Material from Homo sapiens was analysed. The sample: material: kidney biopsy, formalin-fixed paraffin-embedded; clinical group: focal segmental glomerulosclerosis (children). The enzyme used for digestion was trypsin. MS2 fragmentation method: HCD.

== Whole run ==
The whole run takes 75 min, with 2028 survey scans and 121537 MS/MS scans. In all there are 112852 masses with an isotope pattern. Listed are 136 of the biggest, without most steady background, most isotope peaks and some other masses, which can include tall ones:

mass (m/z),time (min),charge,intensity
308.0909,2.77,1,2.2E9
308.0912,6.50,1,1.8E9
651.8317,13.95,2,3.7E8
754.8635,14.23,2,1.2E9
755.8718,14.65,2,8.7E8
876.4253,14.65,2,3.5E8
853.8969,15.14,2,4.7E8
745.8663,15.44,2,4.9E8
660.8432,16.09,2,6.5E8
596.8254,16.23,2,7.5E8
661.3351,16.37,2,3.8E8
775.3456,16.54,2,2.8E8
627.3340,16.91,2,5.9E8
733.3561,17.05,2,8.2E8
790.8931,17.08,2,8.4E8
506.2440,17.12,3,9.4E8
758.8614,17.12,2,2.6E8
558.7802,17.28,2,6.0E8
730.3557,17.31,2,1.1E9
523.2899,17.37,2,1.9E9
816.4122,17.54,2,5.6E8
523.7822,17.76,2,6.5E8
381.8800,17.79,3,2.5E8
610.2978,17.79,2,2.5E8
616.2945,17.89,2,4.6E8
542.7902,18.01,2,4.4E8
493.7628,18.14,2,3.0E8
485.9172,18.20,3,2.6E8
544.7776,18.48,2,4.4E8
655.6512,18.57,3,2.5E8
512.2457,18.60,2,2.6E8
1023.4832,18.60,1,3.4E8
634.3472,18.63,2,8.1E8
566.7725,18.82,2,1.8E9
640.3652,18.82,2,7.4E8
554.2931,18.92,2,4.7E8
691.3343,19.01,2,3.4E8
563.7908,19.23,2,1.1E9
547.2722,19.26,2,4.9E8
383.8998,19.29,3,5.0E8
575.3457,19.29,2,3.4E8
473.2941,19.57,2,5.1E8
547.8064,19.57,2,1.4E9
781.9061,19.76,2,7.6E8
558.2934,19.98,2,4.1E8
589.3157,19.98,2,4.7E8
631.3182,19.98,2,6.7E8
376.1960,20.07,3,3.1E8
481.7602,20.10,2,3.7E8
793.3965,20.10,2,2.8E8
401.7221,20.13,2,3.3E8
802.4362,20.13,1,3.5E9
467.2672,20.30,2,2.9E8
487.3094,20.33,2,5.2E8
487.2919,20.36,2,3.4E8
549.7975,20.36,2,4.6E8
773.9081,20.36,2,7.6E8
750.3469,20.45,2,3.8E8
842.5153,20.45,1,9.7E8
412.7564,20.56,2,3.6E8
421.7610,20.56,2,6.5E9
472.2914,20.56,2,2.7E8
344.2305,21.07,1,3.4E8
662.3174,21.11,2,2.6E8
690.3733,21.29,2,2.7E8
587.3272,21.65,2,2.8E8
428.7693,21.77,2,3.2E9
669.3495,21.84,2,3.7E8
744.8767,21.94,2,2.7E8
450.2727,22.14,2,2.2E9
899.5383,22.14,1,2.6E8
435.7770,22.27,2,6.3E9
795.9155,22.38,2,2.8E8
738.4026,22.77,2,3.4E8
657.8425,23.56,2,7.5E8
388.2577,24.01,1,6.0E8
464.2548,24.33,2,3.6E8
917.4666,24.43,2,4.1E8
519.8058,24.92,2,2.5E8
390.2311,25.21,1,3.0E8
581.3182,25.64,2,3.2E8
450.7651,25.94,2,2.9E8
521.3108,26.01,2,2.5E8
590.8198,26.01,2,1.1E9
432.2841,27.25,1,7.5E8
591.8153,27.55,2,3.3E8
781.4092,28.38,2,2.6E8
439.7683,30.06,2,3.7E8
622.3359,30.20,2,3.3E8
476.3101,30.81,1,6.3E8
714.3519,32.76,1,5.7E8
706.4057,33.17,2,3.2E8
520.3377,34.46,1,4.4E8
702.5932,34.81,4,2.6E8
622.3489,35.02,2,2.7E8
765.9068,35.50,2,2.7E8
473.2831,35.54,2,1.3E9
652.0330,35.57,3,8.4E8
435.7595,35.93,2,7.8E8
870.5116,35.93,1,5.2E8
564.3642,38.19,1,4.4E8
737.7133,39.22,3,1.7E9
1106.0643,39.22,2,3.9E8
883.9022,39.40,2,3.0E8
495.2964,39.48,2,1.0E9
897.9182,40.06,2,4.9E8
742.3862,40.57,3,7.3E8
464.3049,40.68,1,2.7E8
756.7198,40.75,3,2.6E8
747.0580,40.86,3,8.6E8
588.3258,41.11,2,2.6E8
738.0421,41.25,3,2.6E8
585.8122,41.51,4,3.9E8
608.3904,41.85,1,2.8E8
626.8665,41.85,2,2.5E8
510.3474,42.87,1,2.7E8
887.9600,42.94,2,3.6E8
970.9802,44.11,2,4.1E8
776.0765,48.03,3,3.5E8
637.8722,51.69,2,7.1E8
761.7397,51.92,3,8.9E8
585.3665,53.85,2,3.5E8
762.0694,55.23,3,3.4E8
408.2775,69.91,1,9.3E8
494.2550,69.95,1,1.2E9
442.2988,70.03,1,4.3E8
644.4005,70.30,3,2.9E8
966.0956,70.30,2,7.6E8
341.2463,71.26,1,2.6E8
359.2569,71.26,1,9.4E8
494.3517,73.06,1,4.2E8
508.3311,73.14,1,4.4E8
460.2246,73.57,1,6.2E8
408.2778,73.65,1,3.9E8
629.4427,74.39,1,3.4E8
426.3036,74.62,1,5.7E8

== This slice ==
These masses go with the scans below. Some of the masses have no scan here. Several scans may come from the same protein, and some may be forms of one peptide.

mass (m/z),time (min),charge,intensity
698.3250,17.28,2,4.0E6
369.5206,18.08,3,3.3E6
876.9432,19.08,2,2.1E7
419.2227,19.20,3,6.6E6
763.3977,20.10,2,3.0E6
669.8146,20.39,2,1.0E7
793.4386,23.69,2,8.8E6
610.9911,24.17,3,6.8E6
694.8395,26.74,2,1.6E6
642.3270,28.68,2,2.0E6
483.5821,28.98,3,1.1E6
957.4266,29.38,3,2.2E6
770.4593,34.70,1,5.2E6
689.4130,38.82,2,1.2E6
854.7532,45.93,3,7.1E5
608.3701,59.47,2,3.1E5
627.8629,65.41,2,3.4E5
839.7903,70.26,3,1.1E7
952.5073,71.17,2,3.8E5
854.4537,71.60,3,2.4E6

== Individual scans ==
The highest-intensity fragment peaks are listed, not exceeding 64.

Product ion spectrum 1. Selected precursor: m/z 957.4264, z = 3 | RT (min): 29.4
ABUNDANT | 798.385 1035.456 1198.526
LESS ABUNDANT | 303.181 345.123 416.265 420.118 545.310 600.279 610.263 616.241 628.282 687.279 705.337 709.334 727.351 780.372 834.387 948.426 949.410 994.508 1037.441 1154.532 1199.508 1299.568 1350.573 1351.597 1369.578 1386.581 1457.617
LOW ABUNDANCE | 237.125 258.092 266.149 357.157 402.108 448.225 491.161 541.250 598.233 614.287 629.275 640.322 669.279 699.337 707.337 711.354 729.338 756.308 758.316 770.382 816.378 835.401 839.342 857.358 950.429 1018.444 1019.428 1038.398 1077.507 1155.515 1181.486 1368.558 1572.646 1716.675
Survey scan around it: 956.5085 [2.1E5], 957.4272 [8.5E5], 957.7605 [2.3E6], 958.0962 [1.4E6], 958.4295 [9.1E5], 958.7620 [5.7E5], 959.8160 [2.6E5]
Peptide: SPC[Carbamidomethyl]PSVVAPVC[Carbamidomethyl]GSDASTYSNEC[Carbamidomethyl]ELQR
Est. probability: 0.99
Lower-ranked matches: none
Protein: Agrin (AGRN, O00468)
Peak labels: {"y8": 1035.456, "b8": 798.385, "y9": 1198.526, "b7": 727.351, "y11": 1386.581, "b10": 994.508, "y7": 948.426, "y10": 1299.568, "y5": 705.337, "internal-PVC[Carbamidomethyl]GSD": 616.241, "internal-C[Carbamidomethyl]GSD": 420.118, "b8-H2O": 780.372, "b6": 628.282, "y6": 834.387, "y3": 416.265, "y2": 303.181, "y12": 1457.617, "y4": 545.310, "b6-H2O": 610.263, "b3": 345.123, "b11": 1154.532, "b7-H2O": 709.334, "y11-NH3": 1369.578, "internal-PC[Carbamidomethyl]": 258.092, "internal-SNEC[Carbamidomethyl]": 491.161, "y8-NH3": 1018.444, "internal-PC[Carbamidomethyl]PSV": 541.250, "y13": 1572.646, "y11-H2O": 1368.558, "y6-H2O": 816.378, "y9-NH3": 1181.486}

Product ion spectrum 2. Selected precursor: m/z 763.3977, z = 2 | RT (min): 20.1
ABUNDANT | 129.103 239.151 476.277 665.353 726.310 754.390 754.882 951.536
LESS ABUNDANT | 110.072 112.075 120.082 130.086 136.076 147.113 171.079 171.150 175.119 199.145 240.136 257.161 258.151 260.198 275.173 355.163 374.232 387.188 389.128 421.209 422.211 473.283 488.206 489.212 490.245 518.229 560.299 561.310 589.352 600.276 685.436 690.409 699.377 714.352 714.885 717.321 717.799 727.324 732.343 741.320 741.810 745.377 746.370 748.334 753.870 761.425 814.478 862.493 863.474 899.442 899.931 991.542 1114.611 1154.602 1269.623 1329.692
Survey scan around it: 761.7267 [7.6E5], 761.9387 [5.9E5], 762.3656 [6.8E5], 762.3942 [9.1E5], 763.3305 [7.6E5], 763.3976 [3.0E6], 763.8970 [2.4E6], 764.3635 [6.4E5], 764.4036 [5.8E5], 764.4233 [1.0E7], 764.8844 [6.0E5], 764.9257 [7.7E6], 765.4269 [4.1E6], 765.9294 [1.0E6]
Peptide: QKDYETATLSEIK
Est. probability: 0.99
Lower-ranked matches: none
Protein: Alpha-actinin-1 (ACTN1, P12814)
Peak labels: {"y1-H2O": 129.103, "parent-H2O 2+": 754.390, "parent-NH3 2+": 754.882, "b2-H2O": 239.151, "y4": 476.277, "y8": 862.493, "y11": 1269.623, "y1": 147.113, "b2-NH3": 240.136, "y2": 260.198, "b3-NH3": 355.163, "y10": 1154.602, "y9": 991.542, "Y immonium": 136.076, "y12 2+": 699.377, "y6": 690.409, "y1-NH3": 130.086, "b2": 257.161, "b4-NH3": 518.229, "y5": 589.352}

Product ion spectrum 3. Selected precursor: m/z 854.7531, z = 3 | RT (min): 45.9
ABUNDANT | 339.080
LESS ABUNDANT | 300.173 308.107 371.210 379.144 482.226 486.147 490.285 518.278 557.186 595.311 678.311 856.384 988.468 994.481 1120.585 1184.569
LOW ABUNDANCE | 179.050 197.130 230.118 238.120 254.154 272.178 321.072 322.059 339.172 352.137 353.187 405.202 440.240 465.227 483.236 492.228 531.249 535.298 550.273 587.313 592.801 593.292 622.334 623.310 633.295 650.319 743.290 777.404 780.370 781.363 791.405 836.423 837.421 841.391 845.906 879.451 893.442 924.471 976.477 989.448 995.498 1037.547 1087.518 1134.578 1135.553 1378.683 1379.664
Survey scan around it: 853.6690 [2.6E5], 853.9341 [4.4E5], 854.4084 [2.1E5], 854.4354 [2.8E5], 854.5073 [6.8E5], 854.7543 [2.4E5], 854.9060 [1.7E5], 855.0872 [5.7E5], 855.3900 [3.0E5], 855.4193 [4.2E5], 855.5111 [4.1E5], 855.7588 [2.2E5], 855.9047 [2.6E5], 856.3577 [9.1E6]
Peptide: DPSETHILTPASEPVFYQVM[Oxidation]ER
Est. probability: 0.90
Lower-ranked matches: none
Protein: Arylsulfatase L (ARSL, P51690)
Peak labels: {"y7": 988.468, "y5": 678.311, "y9": 1184.569, "b9": 994.481, "y9-CH4SO": 1120.585, "y6": 841.391, "b8": 893.442, "y9 2+": 592.801, "y4": 550.273, "b9-H2O": 976.477, "y8": 1087.518}

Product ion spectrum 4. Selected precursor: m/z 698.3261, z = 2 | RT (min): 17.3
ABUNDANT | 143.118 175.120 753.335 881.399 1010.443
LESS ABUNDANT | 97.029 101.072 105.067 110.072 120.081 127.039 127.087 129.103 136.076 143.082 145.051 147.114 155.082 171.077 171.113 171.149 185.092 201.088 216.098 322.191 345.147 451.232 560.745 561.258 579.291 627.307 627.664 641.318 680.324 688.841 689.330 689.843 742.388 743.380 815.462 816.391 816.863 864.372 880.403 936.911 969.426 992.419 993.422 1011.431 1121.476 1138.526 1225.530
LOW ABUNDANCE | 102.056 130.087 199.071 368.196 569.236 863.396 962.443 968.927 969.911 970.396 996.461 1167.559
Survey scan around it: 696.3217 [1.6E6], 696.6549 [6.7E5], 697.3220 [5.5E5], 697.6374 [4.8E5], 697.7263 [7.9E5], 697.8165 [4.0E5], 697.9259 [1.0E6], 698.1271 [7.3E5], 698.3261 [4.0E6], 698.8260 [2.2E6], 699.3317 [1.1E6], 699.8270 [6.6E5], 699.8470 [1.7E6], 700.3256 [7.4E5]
Peptide: GISQEQM[Carbamidomethyl]NEFR
Est. probability: 0.60
Lower-ranked matches: GISQEQMNE[Carbamidomethyl]FR - 0.15
The doubt is over which residue is modified.
Protein: Alpha-actinin-1 (ACTN1, P12814), if the peptide is right
Peak labels (first sequence): {"a2": 143.118, "y7": 1010.443, "y6": 881.399, "y1": 175.120, "y5": 753.335, "b2": 171.113, "internal-SQ": 216.098, "y9": 1225.530, "y2": 322.191, "y3": 451.232, "Q immonium": 101.072, "F immonium": 120.081, "y6-NH3": 864.372, "y8-H2O 2+": 560.745, "y8-NH3": 1121.476, "y7-NH3": 993.422, "y7-H2O": 992.419, "E immonium": 102.056, "b4-H2O": 368.196, "y6-H2O": 863.396}

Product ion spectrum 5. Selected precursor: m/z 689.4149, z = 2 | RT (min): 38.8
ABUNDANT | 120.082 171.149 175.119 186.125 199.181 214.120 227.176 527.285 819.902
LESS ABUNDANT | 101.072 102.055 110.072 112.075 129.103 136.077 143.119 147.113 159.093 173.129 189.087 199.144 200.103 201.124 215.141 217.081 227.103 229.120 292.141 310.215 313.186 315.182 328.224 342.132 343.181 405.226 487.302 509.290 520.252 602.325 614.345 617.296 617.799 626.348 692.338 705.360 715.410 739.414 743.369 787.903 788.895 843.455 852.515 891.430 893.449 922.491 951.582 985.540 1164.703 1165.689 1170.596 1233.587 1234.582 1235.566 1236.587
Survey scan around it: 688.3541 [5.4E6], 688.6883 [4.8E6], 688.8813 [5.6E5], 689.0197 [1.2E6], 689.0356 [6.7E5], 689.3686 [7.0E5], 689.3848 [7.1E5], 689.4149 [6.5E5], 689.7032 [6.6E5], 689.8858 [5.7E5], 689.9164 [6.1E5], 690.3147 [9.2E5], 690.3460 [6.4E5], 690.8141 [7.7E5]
Peptide: NVGK[Formyl]VLLVPGPEK
Est. probability: 0.90
Lower-ranked matches: none
Protein: Synaptic vesicle membrane protein VAT-1 homolog (VAT1, Q99536)
Peak labels: {"y5": 527.285, "a2": 186.125, "b2": 214.120, "y1-H2O": 129.103, "y6": 626.348, "y8": 852.515, "y11": 1164.703, "y9": 951.582, "y1": 147.113, "E immonium": 102.055}

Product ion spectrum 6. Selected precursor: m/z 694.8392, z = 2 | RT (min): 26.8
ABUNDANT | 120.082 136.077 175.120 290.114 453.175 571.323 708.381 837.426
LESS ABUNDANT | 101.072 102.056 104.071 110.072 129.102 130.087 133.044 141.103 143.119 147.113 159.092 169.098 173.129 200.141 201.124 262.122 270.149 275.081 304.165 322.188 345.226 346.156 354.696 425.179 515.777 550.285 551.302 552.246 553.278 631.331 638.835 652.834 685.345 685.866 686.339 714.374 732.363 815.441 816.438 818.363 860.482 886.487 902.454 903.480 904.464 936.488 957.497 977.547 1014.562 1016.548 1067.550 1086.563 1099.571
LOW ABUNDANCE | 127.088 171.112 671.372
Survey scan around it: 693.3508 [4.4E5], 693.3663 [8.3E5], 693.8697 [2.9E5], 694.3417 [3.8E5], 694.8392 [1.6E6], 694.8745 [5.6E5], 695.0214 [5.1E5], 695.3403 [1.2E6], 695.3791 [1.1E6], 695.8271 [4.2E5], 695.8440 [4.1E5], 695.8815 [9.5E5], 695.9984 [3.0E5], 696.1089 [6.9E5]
Peptide: [Formyl]-NFYVEHPEVAR
Est. probability: 0.85
Lower-ranked matches: none
Protein: Probable ATP-dependent RNA helicase DDX17 (DDX17, Q92841)
Peak labels: {"y5": 571.323, "Y immonium": 136.077, "F immonium": 120.082, "y6": 708.381, "b2": 290.114, "y7": 837.426, "b3": 453.175, "y1": 175.120, "y8": 936.488, "H immonium": 110.072, "internal-VA-CO": 143.119, "y9": 1099.571, "b4": 552.246, "a3": 425.179, "a2": 262.122, "E immonium": 102.056, "y6 2+": 354.696, "b6": 818.363, "y3": 345.226, "y9 2+": 550.285, "internal-VA": 171.112}

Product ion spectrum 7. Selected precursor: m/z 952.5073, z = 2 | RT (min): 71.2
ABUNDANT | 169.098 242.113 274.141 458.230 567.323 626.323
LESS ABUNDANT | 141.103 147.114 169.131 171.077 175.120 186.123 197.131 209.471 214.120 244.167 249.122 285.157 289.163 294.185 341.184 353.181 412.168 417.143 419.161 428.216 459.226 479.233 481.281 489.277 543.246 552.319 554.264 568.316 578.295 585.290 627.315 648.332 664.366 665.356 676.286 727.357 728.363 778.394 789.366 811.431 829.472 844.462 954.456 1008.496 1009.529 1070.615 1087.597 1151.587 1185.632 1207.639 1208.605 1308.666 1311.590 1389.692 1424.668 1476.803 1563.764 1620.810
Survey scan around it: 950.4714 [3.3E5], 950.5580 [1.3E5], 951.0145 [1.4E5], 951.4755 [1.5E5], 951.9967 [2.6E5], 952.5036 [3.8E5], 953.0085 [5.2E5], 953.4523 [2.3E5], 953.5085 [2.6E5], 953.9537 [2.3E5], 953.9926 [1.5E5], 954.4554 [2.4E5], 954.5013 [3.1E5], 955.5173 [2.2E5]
Peptide: [Formyl]-AAAVSSGFDGAIQLVSLGGR
Est. probability: 0.40
Lower-ranked matches: none
Protein: Agrin (AGRN, O00468), if the peptide is right
Peak labels: {"b3": 242.113, "y5": 489.277, "b4": 341.184, "y11": 1070.615, "a3": 214.120, "b5": 428.216, "y1": 175.120, "y3": 289.163, "y15": 1476.803, "b7-H2O": 554.264, "b2": 171.077}

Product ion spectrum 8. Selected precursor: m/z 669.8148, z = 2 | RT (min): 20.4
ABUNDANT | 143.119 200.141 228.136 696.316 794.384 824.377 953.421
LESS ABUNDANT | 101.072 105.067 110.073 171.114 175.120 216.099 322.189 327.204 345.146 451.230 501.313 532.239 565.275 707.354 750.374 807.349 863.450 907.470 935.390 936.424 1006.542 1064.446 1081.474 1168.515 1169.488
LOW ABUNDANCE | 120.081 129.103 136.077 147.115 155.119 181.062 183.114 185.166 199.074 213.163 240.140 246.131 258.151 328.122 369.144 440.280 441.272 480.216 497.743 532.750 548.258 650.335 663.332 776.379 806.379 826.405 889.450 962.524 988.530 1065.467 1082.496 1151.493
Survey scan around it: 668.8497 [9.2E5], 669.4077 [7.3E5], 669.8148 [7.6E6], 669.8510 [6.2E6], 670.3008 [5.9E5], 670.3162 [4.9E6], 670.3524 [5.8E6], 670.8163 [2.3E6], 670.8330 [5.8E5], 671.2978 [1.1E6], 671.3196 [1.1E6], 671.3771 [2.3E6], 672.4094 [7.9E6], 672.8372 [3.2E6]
Peptide: GISQEQMNEFR
Est. probability: 0.99
Lower-ranked matches: none
Protein: Alpha-actinin-1 (ACTN1, P12814)
Peak labels: {"a2": 143.119, "y7": 953.421, "y6": 824.377, "y5": 696.316, "internal-SQ": 216.099, "y9": 1168.515, "b2": 171.114, "y4": 565.275, "y2": 322.189, "y1": 175.120, "y8": 1081.474, "y6-NH3": 807.349, "y3": 451.230, "y8-H2O 2+": 532.239, "y8-NH3": 1064.446, "Q immonium": 101.072, "y9-NH3": 1151.493, "F immonium": 120.081}

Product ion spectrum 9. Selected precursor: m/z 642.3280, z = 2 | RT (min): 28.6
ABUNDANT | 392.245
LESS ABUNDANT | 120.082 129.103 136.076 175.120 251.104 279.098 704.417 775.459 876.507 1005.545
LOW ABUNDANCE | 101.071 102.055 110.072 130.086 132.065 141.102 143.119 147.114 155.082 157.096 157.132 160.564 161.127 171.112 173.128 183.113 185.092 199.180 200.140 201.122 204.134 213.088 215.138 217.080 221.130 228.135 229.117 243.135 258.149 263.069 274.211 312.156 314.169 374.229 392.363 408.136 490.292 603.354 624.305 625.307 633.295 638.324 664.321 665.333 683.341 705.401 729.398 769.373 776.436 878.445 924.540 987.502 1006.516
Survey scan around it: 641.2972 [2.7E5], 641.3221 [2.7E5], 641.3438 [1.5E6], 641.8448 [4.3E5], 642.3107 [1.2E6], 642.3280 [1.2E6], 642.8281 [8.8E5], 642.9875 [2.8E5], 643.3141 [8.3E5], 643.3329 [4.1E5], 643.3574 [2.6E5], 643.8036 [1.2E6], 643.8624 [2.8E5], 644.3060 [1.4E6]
Peptide: DYETATLSE[Methyl]IK
Est. probability: 0.55
Lower-ranked matches: DYETATLSEIK[Methyl] - 0.05
The doubt is over which residue is modified.
Protein: Alpha-actinin-1 (ACTN1, P12814), if the peptide is right
Peak labels (first sequence): {"a2": 251.104, "y1-H2O": 129.103, "Y immonium": 136.076, "y8": 876.507, "b2": 279.098, "y7": 775.459, "y6": 704.417, "y9": 1005.545, "y4": 490.292, "y1": 147.114, "y1-NH3": 130.086, "E immonium": 102.055, "b3": 408.136}

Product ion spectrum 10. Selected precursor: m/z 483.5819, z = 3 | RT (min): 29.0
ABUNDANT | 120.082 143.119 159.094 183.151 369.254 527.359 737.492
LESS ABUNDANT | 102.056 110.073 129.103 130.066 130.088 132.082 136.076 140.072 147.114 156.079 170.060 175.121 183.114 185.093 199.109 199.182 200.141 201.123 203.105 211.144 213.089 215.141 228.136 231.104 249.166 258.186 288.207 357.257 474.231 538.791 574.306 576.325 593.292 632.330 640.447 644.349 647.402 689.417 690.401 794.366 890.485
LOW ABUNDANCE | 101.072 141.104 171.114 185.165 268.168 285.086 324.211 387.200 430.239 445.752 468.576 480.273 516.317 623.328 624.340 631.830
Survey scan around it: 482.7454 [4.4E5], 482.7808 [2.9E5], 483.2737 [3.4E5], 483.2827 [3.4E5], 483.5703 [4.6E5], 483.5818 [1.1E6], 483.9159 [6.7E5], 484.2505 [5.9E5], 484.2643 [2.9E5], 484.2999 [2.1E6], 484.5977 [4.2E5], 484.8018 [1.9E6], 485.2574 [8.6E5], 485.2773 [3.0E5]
Peptide: WDAWNELK[Methyl]GTSK
Est. probability: 0.35
Lower-ranked matches: none
Protein: Acyl-CoA-binding protein (DBI, P07108), if the peptide is right
Peak labels: {"W immonium": 159.094, "y1-H2O": 129.103, "y1": 147.114, "y1-NH3": 130.088, "y8": 890.485, "E immonium": 102.056, "y9 2+": 538.791, "y11 2+ iso1": 632.330, "y10 2+": 574.306, "y6": 647.402, "y8 2+": 445.752, "y6 2+": 324.211, "y11 2+": 631.830, "y5-H2O": 516.317}

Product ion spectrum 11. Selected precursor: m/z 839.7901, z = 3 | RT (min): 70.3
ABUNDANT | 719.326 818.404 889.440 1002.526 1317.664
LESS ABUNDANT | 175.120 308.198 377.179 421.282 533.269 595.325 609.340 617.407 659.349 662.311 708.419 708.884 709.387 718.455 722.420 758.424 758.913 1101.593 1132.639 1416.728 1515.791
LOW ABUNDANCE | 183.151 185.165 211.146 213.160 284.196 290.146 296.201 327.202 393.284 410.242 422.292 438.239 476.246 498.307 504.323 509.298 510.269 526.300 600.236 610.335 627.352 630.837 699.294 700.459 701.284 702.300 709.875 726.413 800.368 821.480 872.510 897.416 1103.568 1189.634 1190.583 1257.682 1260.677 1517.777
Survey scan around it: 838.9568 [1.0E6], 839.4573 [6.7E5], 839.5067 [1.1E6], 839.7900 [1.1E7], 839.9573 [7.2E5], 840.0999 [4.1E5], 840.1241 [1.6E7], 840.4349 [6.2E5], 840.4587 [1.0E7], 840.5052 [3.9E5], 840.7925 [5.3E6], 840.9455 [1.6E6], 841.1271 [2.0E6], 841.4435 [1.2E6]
Peptide: LPPLPVTPGMEGAGVVIAVGEGVSDR
Est. probability: 0.99
Lower-ranked matches: none
Protein: Synaptic vesicle membrane protein VAT-1 homolog (VAT1, Q99536)
Peak labels: {"y7": 719.326, "y9": 889.440, "y10": 1002.526, "y8": 818.404, "y11": 1101.593, "b7": 718.455, "y5": 533.269, "b4": 421.282, "y6": 662.311, "b6": 617.407, "y1": 175.120, "y3": 377.179, "b3": 308.198, "internal-VI": 213.160, "b12": 1189.634, "b13": 1260.677, "b2": 211.146, "internal-AGVV": 327.202, "y13": 1257.682, "internal-VI-CO": 185.165, "y4": 476.246, "internal-PPLPV": 504.323, "a2": 183.151, "y7-NH3": 702.300, "internal-VIA": 284.196, "a4": 393.284, "y2": 290.146}

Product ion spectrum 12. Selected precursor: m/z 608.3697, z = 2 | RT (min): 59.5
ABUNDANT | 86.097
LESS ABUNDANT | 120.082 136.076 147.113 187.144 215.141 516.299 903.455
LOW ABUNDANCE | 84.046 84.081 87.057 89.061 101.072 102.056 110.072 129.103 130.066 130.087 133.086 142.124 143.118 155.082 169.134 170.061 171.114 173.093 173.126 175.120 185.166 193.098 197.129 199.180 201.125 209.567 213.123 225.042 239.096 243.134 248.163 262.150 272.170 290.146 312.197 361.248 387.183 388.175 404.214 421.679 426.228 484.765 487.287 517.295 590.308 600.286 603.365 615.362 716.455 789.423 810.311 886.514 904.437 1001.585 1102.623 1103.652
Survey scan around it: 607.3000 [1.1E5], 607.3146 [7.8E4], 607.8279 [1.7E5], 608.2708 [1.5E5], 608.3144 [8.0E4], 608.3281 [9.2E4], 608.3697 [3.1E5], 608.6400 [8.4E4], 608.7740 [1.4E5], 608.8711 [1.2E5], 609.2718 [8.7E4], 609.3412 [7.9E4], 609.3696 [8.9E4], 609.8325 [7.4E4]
Peptide: LTDGILEIITK
Est. probability: 0.99
Lower-ranked matches: none
Protein: Tetratricopeptide repeat protein 39A (TTC39A, Q5SRH9)
Peak labels: {"L/I immonium": 86.097, "a2": 187.144, "b2": 215.141, "y1": 147.113, "K-NH3 immonium": 84.081, "y6": 716.455, "y9": 1001.585, "y1-H2O": 129.103, "E-H2O immonium": 84.046, "y1-NH3": 130.087, "b2-H2O": 197.129, "y5": 603.365, "E immonium": 102.056, "b4": 387.183, "y10": 1102.623, "y2": 248.163, "y3": 361.248}

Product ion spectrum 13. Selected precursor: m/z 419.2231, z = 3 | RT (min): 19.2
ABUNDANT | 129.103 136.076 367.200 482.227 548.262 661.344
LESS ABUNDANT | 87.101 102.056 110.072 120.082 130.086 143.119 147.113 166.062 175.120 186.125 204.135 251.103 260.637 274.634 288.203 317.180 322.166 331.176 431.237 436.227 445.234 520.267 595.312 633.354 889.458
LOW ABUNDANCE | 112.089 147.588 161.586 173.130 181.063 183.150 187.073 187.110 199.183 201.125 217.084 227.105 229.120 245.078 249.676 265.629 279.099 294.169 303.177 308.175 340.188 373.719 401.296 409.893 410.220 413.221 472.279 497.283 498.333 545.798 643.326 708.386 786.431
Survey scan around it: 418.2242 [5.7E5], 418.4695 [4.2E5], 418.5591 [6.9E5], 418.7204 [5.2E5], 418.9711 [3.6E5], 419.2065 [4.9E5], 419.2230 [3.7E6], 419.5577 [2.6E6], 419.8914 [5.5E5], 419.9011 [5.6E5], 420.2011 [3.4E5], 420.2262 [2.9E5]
Peptide: [Formyl]-HRPELIDYGK
Est. probability: 0.85
Lower-ranked matches: none
Protein: Alpha-actinin-1 (ACTN1, P12814)
Peak labels: {"Y immonium": 136.076, "y1-H2O": 129.103, "b4": 548.262, "b5": 661.344, "y3": 367.200, "y4": 482.227, "y2": 204.135, "y1-NH3": 130.086, "y1": 147.113, "b4 2+": 274.634, "H immonium": 110.072, "b7 2+": 445.234, "b7": 889.458, "y5": 595.312, "b5 2+": 331.176, "E immonium": 102.056, "b2": 322.166, "a5": 633.354, "b7-H2O 2+": 436.227, "y2-H2O": 186.125, "a4": 520.267, "b1": 166.062, "internal-DY-CO": 251.103, "internal-ID": 229.120, "a2": 294.169, "internal-PE": 227.105, "y7-H2O 2+": 410.220, "internal-ID-CO": 201.125, "b2 2+": 161.586, "internal-PEL": 340.188, "parent-H2O 3+": 413.221, "R-NH3 immonium": 112.089, "y2-NH3": 187.110, "internal-DY": 279.099, "y9 2+": 545.798, "b4-H2O 2+": 265.629}

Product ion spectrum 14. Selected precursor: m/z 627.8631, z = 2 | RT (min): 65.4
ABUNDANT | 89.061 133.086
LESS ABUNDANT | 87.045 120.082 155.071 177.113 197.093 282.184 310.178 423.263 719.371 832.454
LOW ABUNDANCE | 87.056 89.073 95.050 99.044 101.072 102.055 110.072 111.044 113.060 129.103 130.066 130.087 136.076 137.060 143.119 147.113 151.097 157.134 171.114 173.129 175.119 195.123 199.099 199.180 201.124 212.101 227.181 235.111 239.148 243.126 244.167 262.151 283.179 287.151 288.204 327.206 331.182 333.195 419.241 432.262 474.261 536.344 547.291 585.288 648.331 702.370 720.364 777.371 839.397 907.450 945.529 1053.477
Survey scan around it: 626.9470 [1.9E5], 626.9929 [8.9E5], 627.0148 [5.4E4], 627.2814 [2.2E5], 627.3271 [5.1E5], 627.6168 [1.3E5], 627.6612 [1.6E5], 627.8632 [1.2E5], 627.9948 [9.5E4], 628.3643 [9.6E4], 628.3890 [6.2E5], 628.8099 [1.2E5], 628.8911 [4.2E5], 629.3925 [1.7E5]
Peptide: [Formyl]-APILIATDVASR
Est. probability: 0.85
Lower-ranked matches: none
Protein: Probable ATP-dependent RNA helicase DDX17 (DDX17, Q92841) (or a close relative)
Peak labels: {"b3": 310.178, "y7": 719.371, "b2": 197.093, "y8": 832.454, "b4": 423.263, "a3": 282.184, "y1": 175.119, "y6": 648.331, "y9": 945.529, "y4": 432.262, "y2": 262.151, "y3": 333.195, "b5": 536.344, "y5": 547.291}

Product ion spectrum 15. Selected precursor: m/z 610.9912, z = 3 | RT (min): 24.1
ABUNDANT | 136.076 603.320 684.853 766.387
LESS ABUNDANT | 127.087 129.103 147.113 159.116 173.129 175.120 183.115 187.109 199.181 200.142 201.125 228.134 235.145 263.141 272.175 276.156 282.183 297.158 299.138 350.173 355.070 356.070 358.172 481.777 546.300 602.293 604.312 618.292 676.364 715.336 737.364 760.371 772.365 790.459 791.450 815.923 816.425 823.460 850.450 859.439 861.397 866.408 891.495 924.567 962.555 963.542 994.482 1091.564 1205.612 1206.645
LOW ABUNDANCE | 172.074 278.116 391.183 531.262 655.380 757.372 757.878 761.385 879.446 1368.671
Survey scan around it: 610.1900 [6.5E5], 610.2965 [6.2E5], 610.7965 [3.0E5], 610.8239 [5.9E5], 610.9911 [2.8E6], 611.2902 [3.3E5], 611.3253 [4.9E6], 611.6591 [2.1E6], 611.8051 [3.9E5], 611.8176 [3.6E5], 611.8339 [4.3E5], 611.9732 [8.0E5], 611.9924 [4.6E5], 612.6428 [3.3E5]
Peptide: ISVYYNEATGGK[Methyl]YVPR
Est. probability: 0.85
Lower-ranked matches: none
Protein: Tubulin beta chain (TUBB, P07437)
Peak labels: {"y13 2+": 766.387, "Y immonium": 136.076, "y12 2+": 684.853, "y11 2+": 603.320, "y15 2+": 859.439, "b2": 201.125, "y8": 891.495, "a2": 173.129, "y9": 962.555, "b3-H2O": 282.183, "y11": 1205.612, "y14 2+ iso1": 816.425, "y14 2+": 815.923, "y2": 272.175, "y1": 175.120, "y7": 790.459, "internal-GK[Methyl]": 200.142, "b2-H2O": 183.115, "internal-VY-CO": 235.145, "y9 2+": 481.777, "internal-VY": 263.141, "internal-SV": 187.109, "internal-SVY": 350.173, "y10 2+": 546.300, "y13-NH3 2+": 757.878, "internal-YN": 278.116, "y12": 1368.671, "y13-H2O 2+": 757.372}

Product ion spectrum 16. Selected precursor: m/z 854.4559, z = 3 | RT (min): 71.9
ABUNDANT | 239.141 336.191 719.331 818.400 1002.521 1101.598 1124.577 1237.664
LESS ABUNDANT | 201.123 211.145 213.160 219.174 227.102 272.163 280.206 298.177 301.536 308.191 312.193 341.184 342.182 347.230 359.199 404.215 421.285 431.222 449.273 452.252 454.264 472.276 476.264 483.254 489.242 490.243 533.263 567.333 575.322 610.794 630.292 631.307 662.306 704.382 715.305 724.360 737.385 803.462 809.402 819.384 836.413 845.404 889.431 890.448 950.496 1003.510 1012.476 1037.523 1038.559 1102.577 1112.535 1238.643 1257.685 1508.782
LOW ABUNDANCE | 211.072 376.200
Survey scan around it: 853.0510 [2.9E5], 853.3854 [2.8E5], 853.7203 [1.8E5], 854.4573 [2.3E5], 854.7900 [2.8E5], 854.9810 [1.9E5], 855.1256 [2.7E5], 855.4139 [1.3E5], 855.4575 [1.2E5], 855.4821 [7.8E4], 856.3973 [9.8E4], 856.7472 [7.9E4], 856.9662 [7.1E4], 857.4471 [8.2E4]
Peptide: [Formyl]-LPPLPVTP[Oxidation]GMEGAGVVIAVGEGVSDR
Est. probability: 0.30
Lower-ranked matches: [Formyl]-LPPLPVTPGM[Oxidation]EGAGVVIAVGEGVSDR - 0.05
The doubt is over which residue is modified.
Protein: Synaptic vesicle membrane protein VAT-1 homolog (VAT1, Q99536), if the peptide is right
Peak labels (first sequence): {"b3": 336.191, "b2": 239.141, "y7": 719.331, "y10": 1002.521, "y11": 1101.598, "y8": 818.400, "y9": 889.431, "b4": 449.273, "y5": 533.263, "y6": 662.306, "y13": 1257.685, "internal-PVT": 298.177, "a3": 308.191, "a2": 211.145}

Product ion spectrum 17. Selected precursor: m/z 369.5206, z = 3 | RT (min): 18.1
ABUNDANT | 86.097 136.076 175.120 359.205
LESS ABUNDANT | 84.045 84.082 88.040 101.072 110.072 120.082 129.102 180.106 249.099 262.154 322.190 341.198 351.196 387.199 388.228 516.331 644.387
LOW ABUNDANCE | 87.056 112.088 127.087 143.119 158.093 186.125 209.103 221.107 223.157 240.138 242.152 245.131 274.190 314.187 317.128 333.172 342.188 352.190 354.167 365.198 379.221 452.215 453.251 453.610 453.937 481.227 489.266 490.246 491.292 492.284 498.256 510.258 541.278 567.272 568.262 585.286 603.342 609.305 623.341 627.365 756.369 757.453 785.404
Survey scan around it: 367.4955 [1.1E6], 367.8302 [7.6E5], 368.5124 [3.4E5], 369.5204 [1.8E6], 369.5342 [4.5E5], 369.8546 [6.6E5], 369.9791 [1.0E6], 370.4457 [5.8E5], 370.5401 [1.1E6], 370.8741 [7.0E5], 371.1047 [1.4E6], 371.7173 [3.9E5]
Peptide: NVHFSYPSR
Est. probability: 0.99
Lower-ranked matches: none
Protein: ATP-dependent translocase ABCB1 (ABCB1, P08183)
Peak labels: {"Y immonium": 136.076, "y1": 175.120, "y3": 359.205, "H immonium": 110.072, "y3 2+": 180.106, "y2": 262.154, "F immonium": 120.082, "y3-H2O": 341.198, "a1": 87.056, "b5": 585.286, "b4": 498.256, "y1-NH3": 158.093, "a2": 186.125, "y6": 756.369, "b5-NH3": 568.262, "b5-H2O": 567.272, "R-NH3 immonium": 112.088, "b4-NH3": 481.227, "b3-H2O": 333.172, "y5": 609.305}

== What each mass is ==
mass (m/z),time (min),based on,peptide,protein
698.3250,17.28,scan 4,GISQEQM[Carbamidomethyl]NEFR (uncertain),"ACTN1, if the peptide is right"
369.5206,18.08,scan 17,NVHFSYPSR,ABCB1
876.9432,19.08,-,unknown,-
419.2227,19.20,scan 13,[Formyl]-HRPELIDYGK,ACTN1
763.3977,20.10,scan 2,QKDYETATLSEIK,ACTN1
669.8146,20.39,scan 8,GISQEQMNEFR,ACTN1
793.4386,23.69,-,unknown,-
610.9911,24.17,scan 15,ISVYYNEATGGK[Methyl]YVPR,TUBB
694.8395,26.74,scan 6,[Formyl]-NFYVEHPEVAR,DDX17
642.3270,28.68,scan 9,DYETATLSE[Methyl]IK (uncertain),"ACTN1, if the peptide is right"
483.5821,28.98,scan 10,WDAWNELK[Methyl]GTSK (only a guess),"DBI, if the peptide is right"
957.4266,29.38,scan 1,SPC[Carbamidomethyl]PSVVAPVC[Carbamidomethyl]GSDASTYSNEC[Carbamidomethyl]ELQR,AGRN
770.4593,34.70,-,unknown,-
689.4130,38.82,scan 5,NVGK[Formyl]VLLVPGPEK,VAT1
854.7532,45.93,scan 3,DPSETHILTPASEPVFYQVM[Oxidation]ER,ARSL
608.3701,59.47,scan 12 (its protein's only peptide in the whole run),LTDGILEIITK,TTC39A (rests on one peptide)
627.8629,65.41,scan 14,[Formyl]-APILIATDVASR,DDX17 (or a close relative)
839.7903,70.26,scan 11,LPPLPVTPGMEGAGVVIAVGEGVSDR,VAT1
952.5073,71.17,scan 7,[Formyl]-AAAVSSGFDGAIQLVSLGGR (only a guess),"AGRN, if the peptide is right"
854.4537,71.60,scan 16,[Formyl]-LPPLPVTP[Oxidation]GMEGAGVVIAVGEGVSDR (only a guess),"VAT1, if the peptide is right"

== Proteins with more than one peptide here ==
- Scans 2, 8 and 13: 3 peptides of Alpha-actinin-1 (ACTN1, P12814). These scans cover residues 186-195, 419-431 and 742-752 of its 892 residues. Scans 4 and 9 may belong here too.
- Scans 5 and 11: 2 peptides of Synaptic vesicle membrane protein VAT-1 homolog (VAT1, Q99536). These scans cover residues 103-128 and 379-391 of its 393 residues. Scan 16 may belong here too.
- Scans 6 and 14: 2 peptides of Probable ATP-dependent RNA helicase DDX17 (DDX17, Q92841). These scans cover residues 133-143 and 469-480 of its 729 residues. 1 of the peptides could also come from a close relative.